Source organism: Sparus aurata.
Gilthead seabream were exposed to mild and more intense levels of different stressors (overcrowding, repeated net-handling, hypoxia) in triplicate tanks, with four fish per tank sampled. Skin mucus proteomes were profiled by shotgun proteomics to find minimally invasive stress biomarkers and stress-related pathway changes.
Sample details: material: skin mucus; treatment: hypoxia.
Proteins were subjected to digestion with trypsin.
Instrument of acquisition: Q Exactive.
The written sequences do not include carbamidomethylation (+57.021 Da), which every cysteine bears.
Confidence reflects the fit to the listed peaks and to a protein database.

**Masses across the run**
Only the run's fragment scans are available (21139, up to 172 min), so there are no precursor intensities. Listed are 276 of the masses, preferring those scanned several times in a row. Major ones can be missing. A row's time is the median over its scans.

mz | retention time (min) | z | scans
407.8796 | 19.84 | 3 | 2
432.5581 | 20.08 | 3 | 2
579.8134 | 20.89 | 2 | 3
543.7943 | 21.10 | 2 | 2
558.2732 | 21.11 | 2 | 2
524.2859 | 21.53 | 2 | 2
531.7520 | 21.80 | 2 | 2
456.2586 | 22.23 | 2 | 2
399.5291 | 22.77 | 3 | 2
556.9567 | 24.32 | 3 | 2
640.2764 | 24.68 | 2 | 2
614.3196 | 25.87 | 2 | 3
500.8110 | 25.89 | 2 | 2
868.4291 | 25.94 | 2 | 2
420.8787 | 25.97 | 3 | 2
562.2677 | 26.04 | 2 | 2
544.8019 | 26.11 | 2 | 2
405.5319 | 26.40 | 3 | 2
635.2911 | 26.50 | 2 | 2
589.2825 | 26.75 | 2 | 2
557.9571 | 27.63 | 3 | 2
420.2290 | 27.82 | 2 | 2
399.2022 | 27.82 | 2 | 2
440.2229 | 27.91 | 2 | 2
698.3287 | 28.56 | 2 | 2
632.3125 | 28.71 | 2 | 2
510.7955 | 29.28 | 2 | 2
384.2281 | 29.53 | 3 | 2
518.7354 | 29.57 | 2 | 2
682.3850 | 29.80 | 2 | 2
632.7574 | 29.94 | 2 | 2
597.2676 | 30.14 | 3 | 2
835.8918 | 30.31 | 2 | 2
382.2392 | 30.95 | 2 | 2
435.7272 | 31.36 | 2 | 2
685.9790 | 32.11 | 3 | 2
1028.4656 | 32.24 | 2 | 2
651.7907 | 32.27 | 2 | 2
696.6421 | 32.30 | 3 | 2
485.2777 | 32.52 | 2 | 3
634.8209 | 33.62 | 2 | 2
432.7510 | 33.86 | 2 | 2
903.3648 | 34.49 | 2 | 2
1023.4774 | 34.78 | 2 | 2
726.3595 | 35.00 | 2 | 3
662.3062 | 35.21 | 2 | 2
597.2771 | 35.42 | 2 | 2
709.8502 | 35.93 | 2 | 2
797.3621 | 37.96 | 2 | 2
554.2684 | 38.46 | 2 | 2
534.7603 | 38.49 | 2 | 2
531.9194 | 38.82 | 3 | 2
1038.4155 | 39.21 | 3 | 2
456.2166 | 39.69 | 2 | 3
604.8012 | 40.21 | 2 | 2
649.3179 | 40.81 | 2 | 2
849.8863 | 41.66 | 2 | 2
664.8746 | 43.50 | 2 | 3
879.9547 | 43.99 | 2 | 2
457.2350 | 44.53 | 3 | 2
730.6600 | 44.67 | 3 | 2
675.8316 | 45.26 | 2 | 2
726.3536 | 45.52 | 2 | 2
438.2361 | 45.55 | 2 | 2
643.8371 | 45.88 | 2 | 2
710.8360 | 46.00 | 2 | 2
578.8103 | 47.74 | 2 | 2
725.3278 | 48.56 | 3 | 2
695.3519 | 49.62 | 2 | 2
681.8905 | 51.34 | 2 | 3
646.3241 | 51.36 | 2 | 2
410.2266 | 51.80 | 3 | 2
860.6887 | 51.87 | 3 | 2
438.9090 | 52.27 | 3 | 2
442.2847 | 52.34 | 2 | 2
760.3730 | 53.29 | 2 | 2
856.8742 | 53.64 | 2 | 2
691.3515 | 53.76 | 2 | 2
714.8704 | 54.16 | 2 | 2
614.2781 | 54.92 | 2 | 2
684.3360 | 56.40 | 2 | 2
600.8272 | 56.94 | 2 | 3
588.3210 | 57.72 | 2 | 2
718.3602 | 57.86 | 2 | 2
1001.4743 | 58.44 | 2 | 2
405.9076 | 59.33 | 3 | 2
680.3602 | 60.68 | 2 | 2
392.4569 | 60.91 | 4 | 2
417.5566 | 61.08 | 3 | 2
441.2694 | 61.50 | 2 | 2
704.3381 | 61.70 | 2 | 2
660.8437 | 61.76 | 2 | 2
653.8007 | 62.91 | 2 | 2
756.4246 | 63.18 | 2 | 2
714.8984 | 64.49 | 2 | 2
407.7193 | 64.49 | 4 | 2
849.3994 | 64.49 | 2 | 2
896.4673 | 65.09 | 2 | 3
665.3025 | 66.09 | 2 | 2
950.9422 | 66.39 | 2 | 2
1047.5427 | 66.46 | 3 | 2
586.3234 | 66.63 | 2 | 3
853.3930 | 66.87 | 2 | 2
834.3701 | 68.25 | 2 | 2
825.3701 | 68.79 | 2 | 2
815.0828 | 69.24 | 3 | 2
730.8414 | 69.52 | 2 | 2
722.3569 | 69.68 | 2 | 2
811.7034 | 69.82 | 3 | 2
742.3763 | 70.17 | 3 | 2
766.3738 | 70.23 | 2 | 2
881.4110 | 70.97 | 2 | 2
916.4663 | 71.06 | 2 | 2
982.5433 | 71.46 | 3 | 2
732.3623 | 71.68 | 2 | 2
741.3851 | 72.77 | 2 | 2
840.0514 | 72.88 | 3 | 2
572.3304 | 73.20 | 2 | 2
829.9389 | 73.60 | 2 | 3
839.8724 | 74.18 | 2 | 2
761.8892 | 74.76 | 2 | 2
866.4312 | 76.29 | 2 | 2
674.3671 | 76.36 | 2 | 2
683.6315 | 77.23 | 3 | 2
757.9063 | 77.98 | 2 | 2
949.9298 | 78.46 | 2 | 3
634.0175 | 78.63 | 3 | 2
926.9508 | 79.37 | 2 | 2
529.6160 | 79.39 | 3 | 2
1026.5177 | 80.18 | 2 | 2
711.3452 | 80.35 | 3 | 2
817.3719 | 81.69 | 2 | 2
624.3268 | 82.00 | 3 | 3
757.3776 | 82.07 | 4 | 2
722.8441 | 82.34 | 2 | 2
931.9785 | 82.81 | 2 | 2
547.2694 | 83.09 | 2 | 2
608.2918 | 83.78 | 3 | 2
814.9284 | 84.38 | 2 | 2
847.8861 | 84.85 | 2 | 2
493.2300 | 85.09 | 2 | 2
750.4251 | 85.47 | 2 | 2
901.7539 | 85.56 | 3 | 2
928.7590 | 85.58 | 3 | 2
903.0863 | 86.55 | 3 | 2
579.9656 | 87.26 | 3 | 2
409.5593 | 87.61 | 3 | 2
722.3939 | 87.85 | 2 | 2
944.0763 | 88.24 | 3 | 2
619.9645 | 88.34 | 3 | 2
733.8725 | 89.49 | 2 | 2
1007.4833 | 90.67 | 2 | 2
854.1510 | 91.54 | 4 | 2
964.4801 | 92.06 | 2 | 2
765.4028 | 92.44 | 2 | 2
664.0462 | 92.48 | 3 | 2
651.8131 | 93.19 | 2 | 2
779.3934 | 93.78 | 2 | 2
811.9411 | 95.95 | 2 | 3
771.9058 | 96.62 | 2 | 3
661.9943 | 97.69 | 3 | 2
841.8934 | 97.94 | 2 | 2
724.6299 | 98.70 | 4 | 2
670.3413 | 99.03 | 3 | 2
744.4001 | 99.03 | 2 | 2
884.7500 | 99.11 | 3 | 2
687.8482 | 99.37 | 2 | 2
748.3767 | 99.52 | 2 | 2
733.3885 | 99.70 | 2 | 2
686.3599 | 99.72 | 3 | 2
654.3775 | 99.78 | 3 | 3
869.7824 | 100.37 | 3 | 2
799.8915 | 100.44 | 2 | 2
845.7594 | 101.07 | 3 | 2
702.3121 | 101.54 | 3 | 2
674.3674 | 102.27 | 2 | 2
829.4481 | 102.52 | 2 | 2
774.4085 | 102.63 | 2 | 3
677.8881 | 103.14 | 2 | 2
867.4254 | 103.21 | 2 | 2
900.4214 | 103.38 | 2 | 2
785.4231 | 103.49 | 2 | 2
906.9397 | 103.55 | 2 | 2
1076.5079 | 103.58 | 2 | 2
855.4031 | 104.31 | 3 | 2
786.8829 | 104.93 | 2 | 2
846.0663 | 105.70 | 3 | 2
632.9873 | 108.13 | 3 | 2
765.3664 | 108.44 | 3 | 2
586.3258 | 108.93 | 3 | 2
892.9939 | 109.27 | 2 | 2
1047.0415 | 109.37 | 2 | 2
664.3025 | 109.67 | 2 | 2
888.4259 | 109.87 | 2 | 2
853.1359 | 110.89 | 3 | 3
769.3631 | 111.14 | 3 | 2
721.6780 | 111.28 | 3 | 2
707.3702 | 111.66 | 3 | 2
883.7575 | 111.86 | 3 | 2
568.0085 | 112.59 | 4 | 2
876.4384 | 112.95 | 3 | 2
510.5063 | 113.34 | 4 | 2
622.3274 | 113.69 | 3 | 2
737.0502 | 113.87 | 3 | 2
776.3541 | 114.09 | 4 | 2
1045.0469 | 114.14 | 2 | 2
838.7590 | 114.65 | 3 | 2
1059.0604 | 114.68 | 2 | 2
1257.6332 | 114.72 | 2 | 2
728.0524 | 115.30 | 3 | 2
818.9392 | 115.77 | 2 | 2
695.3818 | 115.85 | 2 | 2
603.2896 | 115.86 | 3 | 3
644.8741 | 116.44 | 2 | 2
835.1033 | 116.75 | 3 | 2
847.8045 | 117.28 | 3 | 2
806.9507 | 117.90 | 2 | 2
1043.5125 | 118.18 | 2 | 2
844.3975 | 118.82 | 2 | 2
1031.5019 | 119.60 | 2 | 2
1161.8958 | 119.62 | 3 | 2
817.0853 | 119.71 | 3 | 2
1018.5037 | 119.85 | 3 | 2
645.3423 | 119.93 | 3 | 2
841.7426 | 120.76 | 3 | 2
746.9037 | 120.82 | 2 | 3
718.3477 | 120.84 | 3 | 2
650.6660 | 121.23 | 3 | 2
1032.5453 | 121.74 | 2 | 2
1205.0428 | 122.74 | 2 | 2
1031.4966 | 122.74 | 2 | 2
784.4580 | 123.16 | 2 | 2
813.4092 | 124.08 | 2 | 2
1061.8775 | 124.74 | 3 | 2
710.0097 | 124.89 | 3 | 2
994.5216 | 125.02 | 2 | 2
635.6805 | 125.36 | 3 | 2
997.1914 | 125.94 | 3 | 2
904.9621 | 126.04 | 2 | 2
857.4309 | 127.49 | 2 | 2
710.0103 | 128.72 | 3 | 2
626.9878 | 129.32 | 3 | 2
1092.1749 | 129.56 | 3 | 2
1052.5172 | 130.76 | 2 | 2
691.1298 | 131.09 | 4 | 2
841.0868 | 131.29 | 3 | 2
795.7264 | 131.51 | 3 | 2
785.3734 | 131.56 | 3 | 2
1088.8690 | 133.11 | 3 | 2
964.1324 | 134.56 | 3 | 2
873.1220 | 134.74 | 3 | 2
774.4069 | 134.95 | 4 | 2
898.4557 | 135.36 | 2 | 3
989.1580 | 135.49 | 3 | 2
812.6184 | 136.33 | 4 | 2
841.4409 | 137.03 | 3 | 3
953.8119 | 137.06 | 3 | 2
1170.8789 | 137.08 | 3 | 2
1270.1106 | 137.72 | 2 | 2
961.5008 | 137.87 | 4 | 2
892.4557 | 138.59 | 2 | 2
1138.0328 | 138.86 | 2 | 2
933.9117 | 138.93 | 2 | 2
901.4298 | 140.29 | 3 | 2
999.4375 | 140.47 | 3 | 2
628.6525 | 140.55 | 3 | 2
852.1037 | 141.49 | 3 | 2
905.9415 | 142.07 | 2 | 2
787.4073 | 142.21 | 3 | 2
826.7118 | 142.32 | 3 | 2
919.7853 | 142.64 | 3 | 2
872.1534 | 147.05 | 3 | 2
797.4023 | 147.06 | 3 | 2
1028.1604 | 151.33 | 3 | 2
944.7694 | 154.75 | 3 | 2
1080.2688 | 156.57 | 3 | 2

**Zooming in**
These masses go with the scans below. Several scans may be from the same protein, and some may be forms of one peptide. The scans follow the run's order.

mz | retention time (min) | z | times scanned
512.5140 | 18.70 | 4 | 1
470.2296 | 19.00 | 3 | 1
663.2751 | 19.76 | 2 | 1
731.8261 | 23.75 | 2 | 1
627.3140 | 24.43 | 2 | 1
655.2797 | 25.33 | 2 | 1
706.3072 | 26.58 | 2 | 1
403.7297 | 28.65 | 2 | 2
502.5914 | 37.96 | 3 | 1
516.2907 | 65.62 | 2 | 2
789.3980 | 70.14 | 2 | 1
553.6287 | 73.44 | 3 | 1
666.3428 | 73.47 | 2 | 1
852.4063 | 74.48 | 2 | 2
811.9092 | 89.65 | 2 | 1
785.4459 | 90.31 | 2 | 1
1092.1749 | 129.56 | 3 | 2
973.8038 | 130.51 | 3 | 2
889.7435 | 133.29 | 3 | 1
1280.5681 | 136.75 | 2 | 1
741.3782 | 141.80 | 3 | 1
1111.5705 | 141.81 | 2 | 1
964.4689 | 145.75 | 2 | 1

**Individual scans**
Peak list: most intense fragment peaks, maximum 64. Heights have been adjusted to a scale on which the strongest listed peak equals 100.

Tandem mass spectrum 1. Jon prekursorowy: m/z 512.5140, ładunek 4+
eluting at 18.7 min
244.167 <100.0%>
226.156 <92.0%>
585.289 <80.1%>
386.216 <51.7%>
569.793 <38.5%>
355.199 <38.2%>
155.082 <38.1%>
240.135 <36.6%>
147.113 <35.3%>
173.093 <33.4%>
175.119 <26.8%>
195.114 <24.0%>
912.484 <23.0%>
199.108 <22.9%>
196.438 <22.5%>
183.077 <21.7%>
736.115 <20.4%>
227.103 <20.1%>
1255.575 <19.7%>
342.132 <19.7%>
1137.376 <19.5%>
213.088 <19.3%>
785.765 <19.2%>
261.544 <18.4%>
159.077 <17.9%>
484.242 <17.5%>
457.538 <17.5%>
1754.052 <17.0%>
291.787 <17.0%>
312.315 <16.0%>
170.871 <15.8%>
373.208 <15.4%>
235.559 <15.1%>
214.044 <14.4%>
Match: EAPKEEPKPEAQKPDEPK (0.90)
What each peak is: 147.113 -> y1, 244.167 -> y2, 373.208 -> y3, 585.289 -> y5, 912.484 -> y8, 569.793 -> y10(2+), 226.156 -> y2-H2O, 355.199 -> y3-H2O, 183.077 -> b2-H2O, 173.093 -> a2, 342.132 -> int. PDE, 484.242 -> int. PKEE

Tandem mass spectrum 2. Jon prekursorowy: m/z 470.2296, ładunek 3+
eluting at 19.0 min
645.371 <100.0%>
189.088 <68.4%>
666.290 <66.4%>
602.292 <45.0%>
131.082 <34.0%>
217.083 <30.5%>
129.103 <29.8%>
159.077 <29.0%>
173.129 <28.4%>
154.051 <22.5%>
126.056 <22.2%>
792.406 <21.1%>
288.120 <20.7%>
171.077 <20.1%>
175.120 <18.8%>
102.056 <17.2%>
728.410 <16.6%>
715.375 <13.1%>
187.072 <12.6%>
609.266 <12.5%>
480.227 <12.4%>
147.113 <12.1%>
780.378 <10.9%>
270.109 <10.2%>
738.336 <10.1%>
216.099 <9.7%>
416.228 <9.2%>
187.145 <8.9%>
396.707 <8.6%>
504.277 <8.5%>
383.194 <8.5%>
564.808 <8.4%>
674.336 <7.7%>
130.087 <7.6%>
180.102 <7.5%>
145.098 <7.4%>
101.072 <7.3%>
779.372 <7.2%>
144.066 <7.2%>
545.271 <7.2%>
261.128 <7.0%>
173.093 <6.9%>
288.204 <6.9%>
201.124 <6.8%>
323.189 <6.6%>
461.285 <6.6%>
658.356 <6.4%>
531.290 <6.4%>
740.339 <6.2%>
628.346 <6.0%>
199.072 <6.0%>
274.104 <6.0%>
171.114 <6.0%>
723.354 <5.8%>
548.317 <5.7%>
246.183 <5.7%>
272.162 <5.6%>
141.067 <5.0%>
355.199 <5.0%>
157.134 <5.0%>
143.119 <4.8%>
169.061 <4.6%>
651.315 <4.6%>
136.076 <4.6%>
Match: SEGETIM(+15.99)PSTGKR (0.99)
What each peak is: 175.120 -> y1, 461.285 -> y4, 548.317 -> y5, 645.371 -> y6, 323.189 -> y6(2+), 792.406 -> y7, 396.707 -> y7(2+), 217.083 -> b2, 274.104 -> b3, 531.290 -> y5-NH3, 628.346 -> y6-NH3, 728.410 -> y7-CH4SO, 199.072 -> b2-H2O, 189.088 -> a2, 270.109 -> int. GET-H2O, 288.120 -> int. GET, 102.056 -> E immonium

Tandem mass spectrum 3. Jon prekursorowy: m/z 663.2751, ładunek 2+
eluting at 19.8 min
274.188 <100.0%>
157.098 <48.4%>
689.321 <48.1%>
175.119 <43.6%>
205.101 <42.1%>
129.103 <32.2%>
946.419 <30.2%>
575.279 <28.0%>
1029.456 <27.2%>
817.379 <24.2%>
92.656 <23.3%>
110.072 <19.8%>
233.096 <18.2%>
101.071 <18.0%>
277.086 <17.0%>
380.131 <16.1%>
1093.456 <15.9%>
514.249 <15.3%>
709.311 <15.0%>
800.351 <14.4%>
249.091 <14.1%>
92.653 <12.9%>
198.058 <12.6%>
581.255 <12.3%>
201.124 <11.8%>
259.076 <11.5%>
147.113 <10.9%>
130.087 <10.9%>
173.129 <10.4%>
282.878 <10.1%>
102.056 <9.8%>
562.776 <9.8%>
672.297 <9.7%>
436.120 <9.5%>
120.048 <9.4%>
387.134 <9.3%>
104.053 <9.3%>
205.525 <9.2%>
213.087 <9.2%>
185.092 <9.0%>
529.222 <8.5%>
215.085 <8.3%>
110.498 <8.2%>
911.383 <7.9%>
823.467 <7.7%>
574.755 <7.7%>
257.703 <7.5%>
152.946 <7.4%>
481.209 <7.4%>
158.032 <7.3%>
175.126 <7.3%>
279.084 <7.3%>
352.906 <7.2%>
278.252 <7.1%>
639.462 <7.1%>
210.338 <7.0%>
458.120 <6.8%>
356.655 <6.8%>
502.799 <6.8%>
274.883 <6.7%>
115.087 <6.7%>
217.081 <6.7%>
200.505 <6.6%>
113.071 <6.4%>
Match: TMM(+15.99)EQNGEDVR (0.99)
What each peak is: 175.119 -> y1, 274.188 -> y2, 575.279 -> y5, 689.321 -> y6, 817.379 -> y7, 946.419 -> y8, 1093.456 -> y9, 233.096 -> b2, 380.131 -> b3, 672.297 -> y6-NH3, 800.351 -> y7-NH3, 1029.456 -> y9-CH4SO, 215.085 -> b2-H2O, 205.101 -> a2, 249.091 -> int. M(+15.99)E-CO, 259.076 -> int. M(+15.99)E-H2O, 277.086 -> int. M(+15.99)E, 279.084 -> int. MM(+15.99), 101.071 -> Q immonium, 102.056 -> E immonium, 104.053 -> M immonium

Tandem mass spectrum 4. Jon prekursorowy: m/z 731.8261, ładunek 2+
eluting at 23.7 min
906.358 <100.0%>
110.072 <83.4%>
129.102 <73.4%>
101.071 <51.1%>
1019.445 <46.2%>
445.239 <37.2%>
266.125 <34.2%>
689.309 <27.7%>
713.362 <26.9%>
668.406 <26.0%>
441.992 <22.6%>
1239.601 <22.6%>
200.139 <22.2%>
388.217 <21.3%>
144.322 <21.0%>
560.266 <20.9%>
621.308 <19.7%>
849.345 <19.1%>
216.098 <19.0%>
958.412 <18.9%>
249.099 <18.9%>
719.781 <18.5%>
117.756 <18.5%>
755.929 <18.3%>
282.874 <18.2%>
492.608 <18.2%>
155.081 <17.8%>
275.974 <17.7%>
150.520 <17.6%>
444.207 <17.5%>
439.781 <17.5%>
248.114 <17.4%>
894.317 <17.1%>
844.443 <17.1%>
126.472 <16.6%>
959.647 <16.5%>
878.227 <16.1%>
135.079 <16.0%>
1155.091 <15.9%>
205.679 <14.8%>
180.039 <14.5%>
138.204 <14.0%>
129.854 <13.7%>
Match: VSQELGCEDGPGSK (0.99)
What each peak is: 388.217 -> y4, 445.239 -> y5, 560.266 -> y6, 689.309 -> y7, 849.345 -> y8, 906.358 -> y9, 1019.445 -> y10, 444.207 -> b4, 129.102 -> y1-H2O, 101.071 -> Q immonium

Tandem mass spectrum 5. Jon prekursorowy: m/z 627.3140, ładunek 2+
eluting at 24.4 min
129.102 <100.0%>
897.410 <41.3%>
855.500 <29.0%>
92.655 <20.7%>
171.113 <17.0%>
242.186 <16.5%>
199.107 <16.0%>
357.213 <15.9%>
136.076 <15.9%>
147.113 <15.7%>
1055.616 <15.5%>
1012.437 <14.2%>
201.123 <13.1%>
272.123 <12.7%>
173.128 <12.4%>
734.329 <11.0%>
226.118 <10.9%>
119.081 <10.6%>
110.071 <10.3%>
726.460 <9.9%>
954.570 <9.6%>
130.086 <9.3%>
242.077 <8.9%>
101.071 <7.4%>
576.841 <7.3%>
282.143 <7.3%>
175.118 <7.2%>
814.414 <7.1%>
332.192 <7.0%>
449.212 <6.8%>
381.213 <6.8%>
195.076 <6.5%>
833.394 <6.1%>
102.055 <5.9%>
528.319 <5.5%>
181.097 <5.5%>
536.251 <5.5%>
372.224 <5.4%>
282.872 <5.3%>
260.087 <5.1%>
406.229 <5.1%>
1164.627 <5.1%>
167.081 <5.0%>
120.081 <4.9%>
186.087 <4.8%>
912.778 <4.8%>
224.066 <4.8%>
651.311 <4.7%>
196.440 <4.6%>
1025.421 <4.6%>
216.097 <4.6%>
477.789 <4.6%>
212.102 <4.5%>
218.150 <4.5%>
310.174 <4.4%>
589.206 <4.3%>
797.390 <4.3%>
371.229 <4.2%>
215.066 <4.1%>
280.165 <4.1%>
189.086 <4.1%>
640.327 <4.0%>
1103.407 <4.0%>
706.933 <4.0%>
Match: LKDPCSFSTAK (0.99)
What each peak is: 147.113 -> y1, 218.150 -> y2, 406.229 -> y4, 640.327 -> y6, 897.410 -> y8, 449.212 -> y8(2+), 1012.437 -> y9, 242.186 -> b2, 357.213 -> b3, 129.102 -> y1-H2O, 130.086 -> y1-NH3, 201.123 -> y2-NH3, 120.081 -> F immonium
Probable co-eluting peptide: TPTVEVVRPQK/2 at m/z 627.37, with 199.107 -> b2, 372.224 -> y3, 726.460 -> y6, 855.500 -> y7, 954.570 -> y8, 1055.616 -> y9

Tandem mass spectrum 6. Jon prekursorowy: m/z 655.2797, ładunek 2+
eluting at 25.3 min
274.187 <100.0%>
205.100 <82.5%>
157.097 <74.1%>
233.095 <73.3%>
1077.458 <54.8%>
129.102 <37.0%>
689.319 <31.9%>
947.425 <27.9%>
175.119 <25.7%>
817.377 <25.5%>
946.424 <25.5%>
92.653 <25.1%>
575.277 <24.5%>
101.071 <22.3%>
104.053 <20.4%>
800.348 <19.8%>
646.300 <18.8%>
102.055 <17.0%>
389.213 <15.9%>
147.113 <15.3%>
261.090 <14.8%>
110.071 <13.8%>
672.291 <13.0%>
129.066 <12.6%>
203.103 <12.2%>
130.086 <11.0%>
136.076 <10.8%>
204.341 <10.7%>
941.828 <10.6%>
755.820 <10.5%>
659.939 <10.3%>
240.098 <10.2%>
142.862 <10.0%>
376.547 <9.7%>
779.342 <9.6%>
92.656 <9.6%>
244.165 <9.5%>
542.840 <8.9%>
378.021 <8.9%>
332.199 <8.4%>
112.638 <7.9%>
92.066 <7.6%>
Against scan 3, the neutral mass is about 15.99 Da lighter. Recurring here: scan 3's b2, y1, y2, y5, y6, y7 and y8. Shifted by that mass: scan 3's y9 to 1077.458.
Match: TMMEQNGEDVR (0.99)
What each peak is: 175.119 -> y1, 274.187 -> y2, 389.213 -> y3, 575.277 -> y5, 689.319 -> y6, 817.377 -> y7, 946.424 -> y8, 1077.458 -> y9, 233.095 -> b2, 672.291 -> y6-NH3, 800.348 -> y7-NH3, 205.100 -> a2, 261.090 -> int. ME, 101.071 -> Q immonium, 102.055 -> E immonium, 104.053 -> M immonium, 947.425 -> y8 13C

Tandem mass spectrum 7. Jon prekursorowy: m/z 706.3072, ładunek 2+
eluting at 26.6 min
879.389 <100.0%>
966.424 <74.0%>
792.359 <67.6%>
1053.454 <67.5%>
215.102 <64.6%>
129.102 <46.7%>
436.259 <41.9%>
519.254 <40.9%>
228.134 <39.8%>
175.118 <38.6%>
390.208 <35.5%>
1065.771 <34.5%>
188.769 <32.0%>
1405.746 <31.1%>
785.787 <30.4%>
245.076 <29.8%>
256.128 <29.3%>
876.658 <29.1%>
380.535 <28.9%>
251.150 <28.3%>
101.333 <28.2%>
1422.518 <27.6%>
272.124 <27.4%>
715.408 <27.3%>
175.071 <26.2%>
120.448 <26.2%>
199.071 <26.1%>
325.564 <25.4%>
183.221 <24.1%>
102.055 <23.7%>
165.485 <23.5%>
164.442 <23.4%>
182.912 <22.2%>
Match: VDGSSSSSWEQSR (0.99)
What each peak is: 175.118 -> y1, 390.208 -> y3, 519.254 -> y4, 792.359 -> y6, 879.389 -> y7, 966.424 -> y8, 1053.454 -> y9, 215.102 -> b2, 272.124 -> b3, 175.071 -> int. SS, 102.055 -> E immonium

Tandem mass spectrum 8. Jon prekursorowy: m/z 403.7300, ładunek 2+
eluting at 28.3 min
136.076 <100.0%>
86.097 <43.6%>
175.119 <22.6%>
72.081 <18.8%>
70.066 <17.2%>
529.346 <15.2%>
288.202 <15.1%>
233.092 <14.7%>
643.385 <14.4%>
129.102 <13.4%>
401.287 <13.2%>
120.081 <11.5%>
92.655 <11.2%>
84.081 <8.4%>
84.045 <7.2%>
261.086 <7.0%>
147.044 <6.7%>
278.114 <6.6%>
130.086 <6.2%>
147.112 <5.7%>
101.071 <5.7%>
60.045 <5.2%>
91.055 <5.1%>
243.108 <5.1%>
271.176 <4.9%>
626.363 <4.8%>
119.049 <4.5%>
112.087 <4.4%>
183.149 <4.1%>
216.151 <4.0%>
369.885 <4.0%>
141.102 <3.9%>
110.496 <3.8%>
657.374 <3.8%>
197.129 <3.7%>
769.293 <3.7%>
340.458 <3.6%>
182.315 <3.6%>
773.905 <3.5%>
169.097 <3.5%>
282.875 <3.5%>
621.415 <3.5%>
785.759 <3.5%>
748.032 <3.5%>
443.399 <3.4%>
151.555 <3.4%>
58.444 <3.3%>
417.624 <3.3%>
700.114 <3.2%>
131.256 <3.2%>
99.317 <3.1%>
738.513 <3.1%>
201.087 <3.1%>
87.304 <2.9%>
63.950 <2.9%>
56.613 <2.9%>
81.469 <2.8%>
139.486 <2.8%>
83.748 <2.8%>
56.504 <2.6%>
Match: not identified

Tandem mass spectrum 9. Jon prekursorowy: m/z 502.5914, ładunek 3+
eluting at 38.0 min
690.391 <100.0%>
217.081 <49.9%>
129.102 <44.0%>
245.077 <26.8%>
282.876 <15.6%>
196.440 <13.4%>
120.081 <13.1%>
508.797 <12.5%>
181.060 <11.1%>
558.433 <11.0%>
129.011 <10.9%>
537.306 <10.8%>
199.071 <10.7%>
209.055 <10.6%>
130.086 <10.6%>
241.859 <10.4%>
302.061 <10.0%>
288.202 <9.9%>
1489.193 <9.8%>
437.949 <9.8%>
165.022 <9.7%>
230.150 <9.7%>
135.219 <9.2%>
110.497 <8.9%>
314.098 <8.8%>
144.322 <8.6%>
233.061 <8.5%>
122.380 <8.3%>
Match: DESTGPTKPFITGR (0.90)
What each peak is: 690.391 -> y6, 508.797 -> y9(2+), 537.306 -> y10(2+), 245.077 -> b2, 314.098 -> b3-H2O, 217.081 -> a2, 230.150 -> int. TK, 120.081 -> F immonium

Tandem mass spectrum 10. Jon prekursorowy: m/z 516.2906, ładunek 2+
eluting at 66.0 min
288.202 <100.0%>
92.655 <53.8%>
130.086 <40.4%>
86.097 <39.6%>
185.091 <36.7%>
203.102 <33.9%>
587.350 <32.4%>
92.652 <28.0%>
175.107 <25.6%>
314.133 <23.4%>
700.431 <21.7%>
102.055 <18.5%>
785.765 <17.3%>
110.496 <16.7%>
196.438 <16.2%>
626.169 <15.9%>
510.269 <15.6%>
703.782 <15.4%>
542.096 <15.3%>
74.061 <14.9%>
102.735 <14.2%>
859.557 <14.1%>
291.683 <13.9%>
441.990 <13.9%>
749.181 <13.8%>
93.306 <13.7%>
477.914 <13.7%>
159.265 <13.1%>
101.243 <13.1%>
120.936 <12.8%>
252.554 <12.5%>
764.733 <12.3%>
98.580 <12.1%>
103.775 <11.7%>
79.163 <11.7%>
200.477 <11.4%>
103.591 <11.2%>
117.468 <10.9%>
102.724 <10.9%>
Match: TTELAIDIR (0.99)
What each peak is: 288.202 -> y2, 587.350 -> y5, 700.431 -> y6, 203.102 -> b2, 185.091 -> b2-H2O, 314.133 -> b3-H2O, 74.061 -> a1, 175.107 -> a2, 86.097 -> L/I immonium, 102.055 -> E immonium

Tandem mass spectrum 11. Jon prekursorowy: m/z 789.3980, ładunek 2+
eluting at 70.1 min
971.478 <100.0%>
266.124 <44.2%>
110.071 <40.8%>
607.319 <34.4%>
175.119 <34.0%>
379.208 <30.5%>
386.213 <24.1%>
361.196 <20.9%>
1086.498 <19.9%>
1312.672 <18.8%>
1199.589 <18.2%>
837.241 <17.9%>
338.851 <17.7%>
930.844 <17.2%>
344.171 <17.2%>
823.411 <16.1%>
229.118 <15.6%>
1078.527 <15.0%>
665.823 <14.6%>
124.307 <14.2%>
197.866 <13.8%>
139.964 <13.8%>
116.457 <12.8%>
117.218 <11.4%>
Match: HQLIDPVENLEDR (0.90)
What each peak is: 175.119 -> y1, 971.478 -> y8, 1086.498 -> y9, 1199.589 -> y10, 1312.672 -> y11, 266.124 -> b2, 379.208 -> b3, 607.319 -> b5, 361.196 -> b3-H2O, 229.118 -> int. ID, 110.071 -> H immonium

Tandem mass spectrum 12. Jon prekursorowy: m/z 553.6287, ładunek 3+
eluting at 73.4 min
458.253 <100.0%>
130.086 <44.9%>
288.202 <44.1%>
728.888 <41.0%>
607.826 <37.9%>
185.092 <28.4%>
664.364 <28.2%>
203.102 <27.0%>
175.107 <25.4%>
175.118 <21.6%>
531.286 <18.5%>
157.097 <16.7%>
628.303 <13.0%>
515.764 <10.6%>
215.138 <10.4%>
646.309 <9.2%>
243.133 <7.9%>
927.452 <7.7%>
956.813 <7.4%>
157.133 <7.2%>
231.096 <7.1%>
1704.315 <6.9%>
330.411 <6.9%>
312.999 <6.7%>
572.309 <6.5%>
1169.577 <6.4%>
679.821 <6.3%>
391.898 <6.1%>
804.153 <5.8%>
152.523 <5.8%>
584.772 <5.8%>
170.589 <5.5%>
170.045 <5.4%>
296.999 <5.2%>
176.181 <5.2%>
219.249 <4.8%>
Match: TTELAIDIRDNELR (0.99)
What each peak is: 175.118 -> y1, 288.202 -> y2, 531.286 -> y4, 646.309 -> y5, 458.253 -> y7(2+), 515.764 -> y8(2+), 572.309 -> y9(2+), 607.826 -> y10(2+), 664.364 -> y11(2+), 728.888 -> y12(2+), 203.102 -> b2, 628.303 -> y5-H2O, 185.092 -> b2-H2O, 175.107 -> a2, 215.138 -> int. EL-CO, 231.096 -> int. TE, 243.133 -> int. EL

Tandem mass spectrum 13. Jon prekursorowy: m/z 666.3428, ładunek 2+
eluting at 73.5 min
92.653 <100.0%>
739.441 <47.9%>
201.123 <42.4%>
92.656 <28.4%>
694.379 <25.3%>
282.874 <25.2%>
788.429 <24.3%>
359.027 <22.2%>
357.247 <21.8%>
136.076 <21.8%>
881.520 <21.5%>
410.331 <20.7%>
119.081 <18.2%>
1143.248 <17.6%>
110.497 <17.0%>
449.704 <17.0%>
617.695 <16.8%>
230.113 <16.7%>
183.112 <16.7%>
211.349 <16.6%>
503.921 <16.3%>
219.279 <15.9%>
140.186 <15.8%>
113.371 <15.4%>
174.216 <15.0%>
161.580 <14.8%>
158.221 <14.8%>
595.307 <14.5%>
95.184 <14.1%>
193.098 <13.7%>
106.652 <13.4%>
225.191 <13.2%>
Match: TQQWTGLCPLK (0.90)
What each peak is: 357.247 -> y3, 788.429 -> y7, 230.113 -> b2

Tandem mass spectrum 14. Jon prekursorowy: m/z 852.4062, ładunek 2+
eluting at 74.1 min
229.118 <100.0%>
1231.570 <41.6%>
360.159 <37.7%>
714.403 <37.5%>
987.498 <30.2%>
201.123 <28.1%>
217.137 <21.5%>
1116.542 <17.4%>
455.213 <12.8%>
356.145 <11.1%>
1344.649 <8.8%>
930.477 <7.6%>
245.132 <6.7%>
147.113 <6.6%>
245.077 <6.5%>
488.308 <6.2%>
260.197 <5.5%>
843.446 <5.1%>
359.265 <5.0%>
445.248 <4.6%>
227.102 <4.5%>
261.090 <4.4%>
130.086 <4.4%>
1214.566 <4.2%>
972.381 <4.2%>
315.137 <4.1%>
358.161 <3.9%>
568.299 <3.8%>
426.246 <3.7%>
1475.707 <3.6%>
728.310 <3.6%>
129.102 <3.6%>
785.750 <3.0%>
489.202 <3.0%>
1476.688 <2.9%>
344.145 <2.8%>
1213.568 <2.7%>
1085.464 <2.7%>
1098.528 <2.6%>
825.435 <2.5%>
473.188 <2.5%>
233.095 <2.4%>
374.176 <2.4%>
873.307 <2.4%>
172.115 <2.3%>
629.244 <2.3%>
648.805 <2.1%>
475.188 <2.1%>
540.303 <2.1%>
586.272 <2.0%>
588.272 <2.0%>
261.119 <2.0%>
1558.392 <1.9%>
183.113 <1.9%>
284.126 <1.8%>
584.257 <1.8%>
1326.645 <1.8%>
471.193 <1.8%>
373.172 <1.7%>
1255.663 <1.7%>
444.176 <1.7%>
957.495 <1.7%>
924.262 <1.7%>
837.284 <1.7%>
Match: VEMIDEGSEPEEVIK (0.99)
What each peak is: 147.113 -> y1, 260.197 -> y2, 359.265 -> y3, 488.308 -> y4, 714.403 -> y6, 843.446 -> y7, 930.477 -> y8, 987.498 -> y9, 1116.542 -> y10, 1231.570 -> y11, 1344.649 -> y12, 229.118 -> b2, 360.159 -> b3, 588.272 -> b5, 129.102 -> y1-H2O, 130.086 -> y1-NH3, 825.435 -> y7-H2O, 1098.528 -> y10-H2O, 1213.568 -> y11-H2O, 1326.645 -> y12-H2O, 201.123 -> a2, 217.137 -> int. MI-CO, 227.102 -> int. EP, 233.095 -> int. EM-CO, 245.077 -> int. DE, 245.132 -> int. MI, 261.090 -> int. EM, 356.145 -> int. EPE, 358.161 -> int. IDE, 374.176 -> int. EMI, 455.213 -> int. PEEV, 489.202 -> int. EMID, 568.299 -> int. PEEVI

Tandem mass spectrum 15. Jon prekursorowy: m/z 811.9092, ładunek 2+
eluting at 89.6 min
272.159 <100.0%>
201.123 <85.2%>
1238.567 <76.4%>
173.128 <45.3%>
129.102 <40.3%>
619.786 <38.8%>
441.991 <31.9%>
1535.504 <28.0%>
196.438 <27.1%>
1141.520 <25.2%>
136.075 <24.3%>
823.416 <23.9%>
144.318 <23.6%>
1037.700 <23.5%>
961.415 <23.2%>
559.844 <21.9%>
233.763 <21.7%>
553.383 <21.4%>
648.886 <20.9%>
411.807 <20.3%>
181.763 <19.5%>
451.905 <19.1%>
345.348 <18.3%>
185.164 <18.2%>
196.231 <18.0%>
Match: SLALPGSAENEYIMK (0.90)
What each peak is: 1141.520 -> y10, 1238.567 -> y11, 619.786 -> y11(2+), 201.123 -> b2, 272.159 -> b3, 129.102 -> y1-H2O, 173.128 -> a2, 136.075 -> Y immonium

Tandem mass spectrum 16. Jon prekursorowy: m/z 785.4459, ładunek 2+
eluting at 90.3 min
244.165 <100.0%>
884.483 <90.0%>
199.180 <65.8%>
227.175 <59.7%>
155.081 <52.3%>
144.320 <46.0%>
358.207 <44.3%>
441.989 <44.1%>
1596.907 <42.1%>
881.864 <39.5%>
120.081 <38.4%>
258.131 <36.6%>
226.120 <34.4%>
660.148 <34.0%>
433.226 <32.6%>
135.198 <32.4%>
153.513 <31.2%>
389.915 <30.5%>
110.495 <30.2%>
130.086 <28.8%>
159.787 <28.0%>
Match: LLGSTTIINADNIPK (0.60) or something else (0.40)
What each peak is: 244.165 -> y2, 884.483 -> y8, 227.175 -> b2, 130.086 -> y1-NH3, 199.180 -> a2

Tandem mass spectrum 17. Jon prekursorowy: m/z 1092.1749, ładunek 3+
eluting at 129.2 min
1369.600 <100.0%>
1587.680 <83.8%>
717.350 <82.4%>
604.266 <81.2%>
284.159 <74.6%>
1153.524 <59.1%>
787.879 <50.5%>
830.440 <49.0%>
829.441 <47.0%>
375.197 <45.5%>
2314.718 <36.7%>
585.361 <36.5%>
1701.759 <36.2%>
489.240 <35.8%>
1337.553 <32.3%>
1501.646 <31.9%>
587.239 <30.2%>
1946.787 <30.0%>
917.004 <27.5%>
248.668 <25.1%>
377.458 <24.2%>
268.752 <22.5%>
Match: TTVVADKNPFQQNMLSMSECYILDNGGNK (0.90)
What each peak is: 375.197 -> y4, 489.240 -> y5, 604.266 -> y6, 717.350 -> y7, 830.440 -> y8, 1153.524 -> y10, 1369.600 -> y12, 1587.680 -> y14, 829.441 -> b8, 787.879 -> b14(2+), 587.239 -> y6-NH3, 284.159 -> b3-H2O

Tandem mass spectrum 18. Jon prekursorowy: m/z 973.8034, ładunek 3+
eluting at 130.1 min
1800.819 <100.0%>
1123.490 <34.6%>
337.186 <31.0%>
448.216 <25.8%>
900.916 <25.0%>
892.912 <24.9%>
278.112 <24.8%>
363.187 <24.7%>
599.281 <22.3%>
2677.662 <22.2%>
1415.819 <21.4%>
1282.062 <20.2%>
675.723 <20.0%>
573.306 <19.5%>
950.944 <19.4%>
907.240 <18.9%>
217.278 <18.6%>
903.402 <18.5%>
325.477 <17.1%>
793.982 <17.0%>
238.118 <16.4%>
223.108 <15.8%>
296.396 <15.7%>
Match: IGYNPASVAFVPISGWHGDNMLETSEK (0.60) or something else (0.40)
What each peak is: 363.187 -> y3, 1123.490 -> y10, 1800.819 -> y16, 900.916 -> y16(2+), 448.216 -> b4, 599.281 -> b6-NH3, 278.112 -> int. YN, 573.306 -> int. PASVAF

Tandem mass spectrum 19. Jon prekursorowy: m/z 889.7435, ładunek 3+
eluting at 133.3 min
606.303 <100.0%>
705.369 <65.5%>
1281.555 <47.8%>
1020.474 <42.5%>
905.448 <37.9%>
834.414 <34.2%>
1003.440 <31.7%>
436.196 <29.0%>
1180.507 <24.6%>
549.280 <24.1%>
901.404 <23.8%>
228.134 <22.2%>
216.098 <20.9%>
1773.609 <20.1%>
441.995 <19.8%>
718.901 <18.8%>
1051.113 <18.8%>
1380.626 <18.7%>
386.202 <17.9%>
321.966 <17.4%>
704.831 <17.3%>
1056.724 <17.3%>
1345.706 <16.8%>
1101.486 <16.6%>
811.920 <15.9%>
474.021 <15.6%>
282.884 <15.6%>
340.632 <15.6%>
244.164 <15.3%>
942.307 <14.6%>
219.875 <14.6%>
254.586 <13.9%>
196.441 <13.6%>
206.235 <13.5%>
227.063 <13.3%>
Match: GLNTPFN(+0.98)ELGQNVTCDAEVGLTCR with an M+1 precursor (0.45) or GLNTPFNELGQN(+0.98)VTCDAEVGLTCR with an M+1 precursor (0.30) or GLNTPFNELGQ(+0.98)NVTCDAEVGLTCR with an M+1 precursor (0.10) or something else (0.15)
What each peak is, assuming the first: 436.196 -> y3, 549.280 -> y4, 606.303 -> y5, 705.369 -> y6, 834.414 -> y7, 905.448 -> y8, 1020.474 -> y9, 1180.507 -> y10, 1281.555 -> y11, 1380.626 -> y12, 386.202 -> b4, 1003.440 -> y9-NH3, 216.098 -> int. NT, 228.134 -> int. LN

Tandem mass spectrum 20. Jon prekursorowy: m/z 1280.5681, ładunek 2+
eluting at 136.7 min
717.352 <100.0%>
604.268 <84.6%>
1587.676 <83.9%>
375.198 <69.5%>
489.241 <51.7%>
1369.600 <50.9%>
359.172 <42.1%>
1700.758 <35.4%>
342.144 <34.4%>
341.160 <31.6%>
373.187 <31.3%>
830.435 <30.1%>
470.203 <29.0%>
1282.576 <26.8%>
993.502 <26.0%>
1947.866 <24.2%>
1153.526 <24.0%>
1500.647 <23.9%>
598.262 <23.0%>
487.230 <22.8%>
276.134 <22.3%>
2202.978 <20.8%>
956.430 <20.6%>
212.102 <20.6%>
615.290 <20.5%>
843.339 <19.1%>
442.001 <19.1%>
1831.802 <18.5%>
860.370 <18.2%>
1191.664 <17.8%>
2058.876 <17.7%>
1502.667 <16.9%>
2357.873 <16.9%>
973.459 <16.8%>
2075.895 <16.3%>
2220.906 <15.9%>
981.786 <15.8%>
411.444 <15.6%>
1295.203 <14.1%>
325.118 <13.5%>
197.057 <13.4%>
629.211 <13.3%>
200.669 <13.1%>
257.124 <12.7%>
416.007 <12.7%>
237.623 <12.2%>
Relative to scan 17, this peptide measures about 714.38 Da lighter. The peaks in common include that scan's y4, y5, y6, y7, y8, y10, y12 and y14.
Match: NPFQQNMLSMSECYILDNGGNK (0.99)
What each peak is: 375.198 -> y4, 489.241 -> y5, 604.268 -> y6, 717.352 -> y7, 830.435 -> y8, 993.502 -> y9, 1153.526 -> y10, 1282.576 -> y11, 1369.600 -> y12, 1500.647 -> y13, 1587.676 -> y14, 1700.758 -> y15, 1831.802 -> y16, 212.102 -> b2, 359.172 -> b3, 487.230 -> b4, 615.290 -> b5, 860.370 -> b7, 973.459 -> b8, 341.160 -> b3-H2O, 342.144 -> b3-NH3, 470.203 -> b4-NH3, 598.262 -> b5-NH3, 843.339 -> b7-NH3, 956.430 -> b8-NH3, 257.124 -> int. QQ, 276.134 -> int. FQ, 373.187 -> int. PFQ

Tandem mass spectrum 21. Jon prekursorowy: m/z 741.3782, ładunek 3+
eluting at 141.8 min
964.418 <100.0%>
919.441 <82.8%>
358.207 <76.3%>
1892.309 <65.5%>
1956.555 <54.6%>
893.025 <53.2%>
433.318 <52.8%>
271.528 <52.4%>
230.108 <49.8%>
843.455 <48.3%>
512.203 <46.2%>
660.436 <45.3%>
Match: FCLPPGEYLILPSTFEPNK (0.30) or FCLPPGEYLIIPSTFEPNK (0.30) or something else (0.40)
What each peak is, assuming the first: 358.207 -> y3, 919.441 -> y8, 964.418 -> b8

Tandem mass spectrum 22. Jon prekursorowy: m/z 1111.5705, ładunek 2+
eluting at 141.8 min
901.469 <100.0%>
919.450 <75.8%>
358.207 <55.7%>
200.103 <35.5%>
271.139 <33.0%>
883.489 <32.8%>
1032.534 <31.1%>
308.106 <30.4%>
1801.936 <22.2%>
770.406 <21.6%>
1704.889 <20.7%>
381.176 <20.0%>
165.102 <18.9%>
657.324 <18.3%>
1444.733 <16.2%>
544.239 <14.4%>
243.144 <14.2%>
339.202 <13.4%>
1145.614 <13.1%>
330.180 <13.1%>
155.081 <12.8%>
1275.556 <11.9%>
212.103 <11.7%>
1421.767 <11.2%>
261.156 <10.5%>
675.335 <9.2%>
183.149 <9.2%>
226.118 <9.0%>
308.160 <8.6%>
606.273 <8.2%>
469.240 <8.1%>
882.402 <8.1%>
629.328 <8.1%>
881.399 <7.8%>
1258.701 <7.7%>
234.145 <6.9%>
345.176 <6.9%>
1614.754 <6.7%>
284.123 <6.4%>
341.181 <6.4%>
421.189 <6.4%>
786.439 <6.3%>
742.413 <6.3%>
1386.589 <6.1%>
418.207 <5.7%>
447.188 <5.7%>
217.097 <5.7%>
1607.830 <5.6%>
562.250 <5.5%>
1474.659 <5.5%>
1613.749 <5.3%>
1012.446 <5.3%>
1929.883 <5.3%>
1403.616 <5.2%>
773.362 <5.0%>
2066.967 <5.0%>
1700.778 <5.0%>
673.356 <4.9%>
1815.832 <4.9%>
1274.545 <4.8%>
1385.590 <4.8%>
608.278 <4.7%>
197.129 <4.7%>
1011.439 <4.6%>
Match: FCLPPGEYLILPSTFEPNK (0.45) or FCLPPGEYLIIPSTFEPNK (0.45)
What each peak is, assuming the first: 261.156 -> y2, 358.207 -> y3, 919.450 -> y8, 1032.534 -> y9, 1145.614 -> y10, 1258.701 -> y11, 1421.767 -> y12, 1607.830 -> y14, 1704.889 -> y15, 1801.936 -> y16, 901.469 -> y16(2+), 308.106 -> b2, 421.189 -> b3, 243.144 -> y2-H2O, 341.181 -> y3-NH3, 469.240 -> y4-H2O, 155.081 -> int. PG, 212.103 -> int. PN, 284.123 -> int. PGE, 381.176 -> int. PPGE, 447.188 -> int. PGEY, 544.239 -> int. PPGEY, 562.250 -> int. PSTFE, 657.324 -> int. PPGEYL, 673.356 -> int. PGEYLI

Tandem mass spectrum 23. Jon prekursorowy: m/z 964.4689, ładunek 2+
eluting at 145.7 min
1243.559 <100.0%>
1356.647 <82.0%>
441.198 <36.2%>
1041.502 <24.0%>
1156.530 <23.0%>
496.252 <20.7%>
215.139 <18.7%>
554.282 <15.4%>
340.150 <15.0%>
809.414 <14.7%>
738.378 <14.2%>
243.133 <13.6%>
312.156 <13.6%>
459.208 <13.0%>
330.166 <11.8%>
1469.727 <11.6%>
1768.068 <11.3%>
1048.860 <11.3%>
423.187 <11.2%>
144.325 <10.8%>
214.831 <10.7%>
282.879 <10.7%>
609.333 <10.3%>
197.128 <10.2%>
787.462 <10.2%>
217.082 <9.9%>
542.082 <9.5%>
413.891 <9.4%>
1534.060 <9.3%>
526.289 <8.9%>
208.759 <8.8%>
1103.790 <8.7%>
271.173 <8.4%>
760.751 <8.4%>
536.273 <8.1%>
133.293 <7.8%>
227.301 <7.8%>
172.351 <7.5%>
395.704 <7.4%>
Match: ELDTLISDTMAELGTYR (0.99)
What each peak is: 496.252 -> y4, 609.333 -> y5, 738.378 -> y6, 809.414 -> y7, 1041.502 -> y9, 1156.530 -> y10, 1243.559 -> y11, 1356.647 -> y12, 1469.727 -> y13, 243.133 -> b2, 459.208 -> b4, 340.150 -> b3-H2O, 441.198 -> b4-H2O, 554.282 -> b5-H2O, 215.139 -> a2, 330.166 -> a3, 217.082 -> int. DT

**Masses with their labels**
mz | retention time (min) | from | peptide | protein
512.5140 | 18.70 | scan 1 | EAPKEEPKPEAQKPDEPK | Zgc:174935 (A0A671WX05)
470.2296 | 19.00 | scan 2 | SEGETIM(+15.99)PSTGKR | ARCN1
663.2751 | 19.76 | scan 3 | TMM(+15.99)EQNGEDVR | apoeb
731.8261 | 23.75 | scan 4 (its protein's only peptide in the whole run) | VSQELGCEDGPGSK | DHX29 (rests on one peptide)
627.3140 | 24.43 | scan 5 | LKDPCSFSTAK | VWFD domain-containing protein (A0A671WTC0)
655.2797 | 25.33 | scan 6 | TMMEQNGEDVR | apoeb
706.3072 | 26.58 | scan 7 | VDGSSSSSWEQSR | a variant or close relative of Ig-like domain-containing protein (A0A671TI55)
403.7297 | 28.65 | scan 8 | not assigned | -
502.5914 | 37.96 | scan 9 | DESTGPTKPFITGR | scinla
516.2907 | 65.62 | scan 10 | TTELAIDIR | scinla
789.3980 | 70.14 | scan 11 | HQLIDPVENLEDR | E3 ubiquitin-protein ligase TRIM39-like (A0A671UEK1)
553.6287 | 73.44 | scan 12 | TTELAIDIRDNELR | scinla
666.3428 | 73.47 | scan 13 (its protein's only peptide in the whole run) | TQQWTGLCPLK | GAN (rests on one peptide)
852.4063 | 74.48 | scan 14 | VEMIDEGSEPEEVIK | scinla
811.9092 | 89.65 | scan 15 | SLALPGSAENEYIMK | CSE1L
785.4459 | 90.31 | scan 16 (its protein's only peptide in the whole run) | LLGSTTIINADNIPK (uncertain) | MYBBP1A, if the peptide is right (rests on one peptide)
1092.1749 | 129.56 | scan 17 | TTVVADKNPFQQNMLSMSECYILDNGGNK | scinla
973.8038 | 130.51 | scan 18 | IGYNPASVAFVPISGWHGDNMLETSEK (uncertain) | Elongation factor 1-alpha (A0A671YVJ2), if the peptide is right
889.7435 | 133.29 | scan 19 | GLNTPFN(+0.98)ELGQNVTCDAEVGLTCR with an M+1 precursor (uncertain) | VWFD domain-containing protein (A0A671WTC0)
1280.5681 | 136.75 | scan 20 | NPFQQNMLSMSECYILDNGGNK | scinla
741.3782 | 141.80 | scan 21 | FCLPPGEYLILPSTFEPNK (only a guess) | Calpain-2 catalytic subunit (A0A671YMV5), if the peptide is right
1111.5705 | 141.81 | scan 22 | FCLPPGEYLILPSTFEPNK (I or L uncertain) | Calpain-2 catalytic subunit (A0A671YMV5)
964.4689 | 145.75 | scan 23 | ELDTLISDTMAELGTYR | apoeb

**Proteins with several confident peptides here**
- Scans 3, 6 and 23: 2 peptides of Apolipoprotein Eb (apoeb, A0A2R2UKZ3). These scans cover residues 64-80 and 129-139 of its 276 residues.
- Scans 5 and 19: 2 peptides of VWFD domain-containing protein (A0A671WTC0). These scans cover residues 535-545 and 1277-1300 of its 1322 residues.
- Scans 9, 10, 12, 14, 17 and 20: 6 peptides of Scinderin like a (scinla, A0A671V110). These scans cover residues 183-196, 201-215, 254-282 and 342-355 of its 721 residues.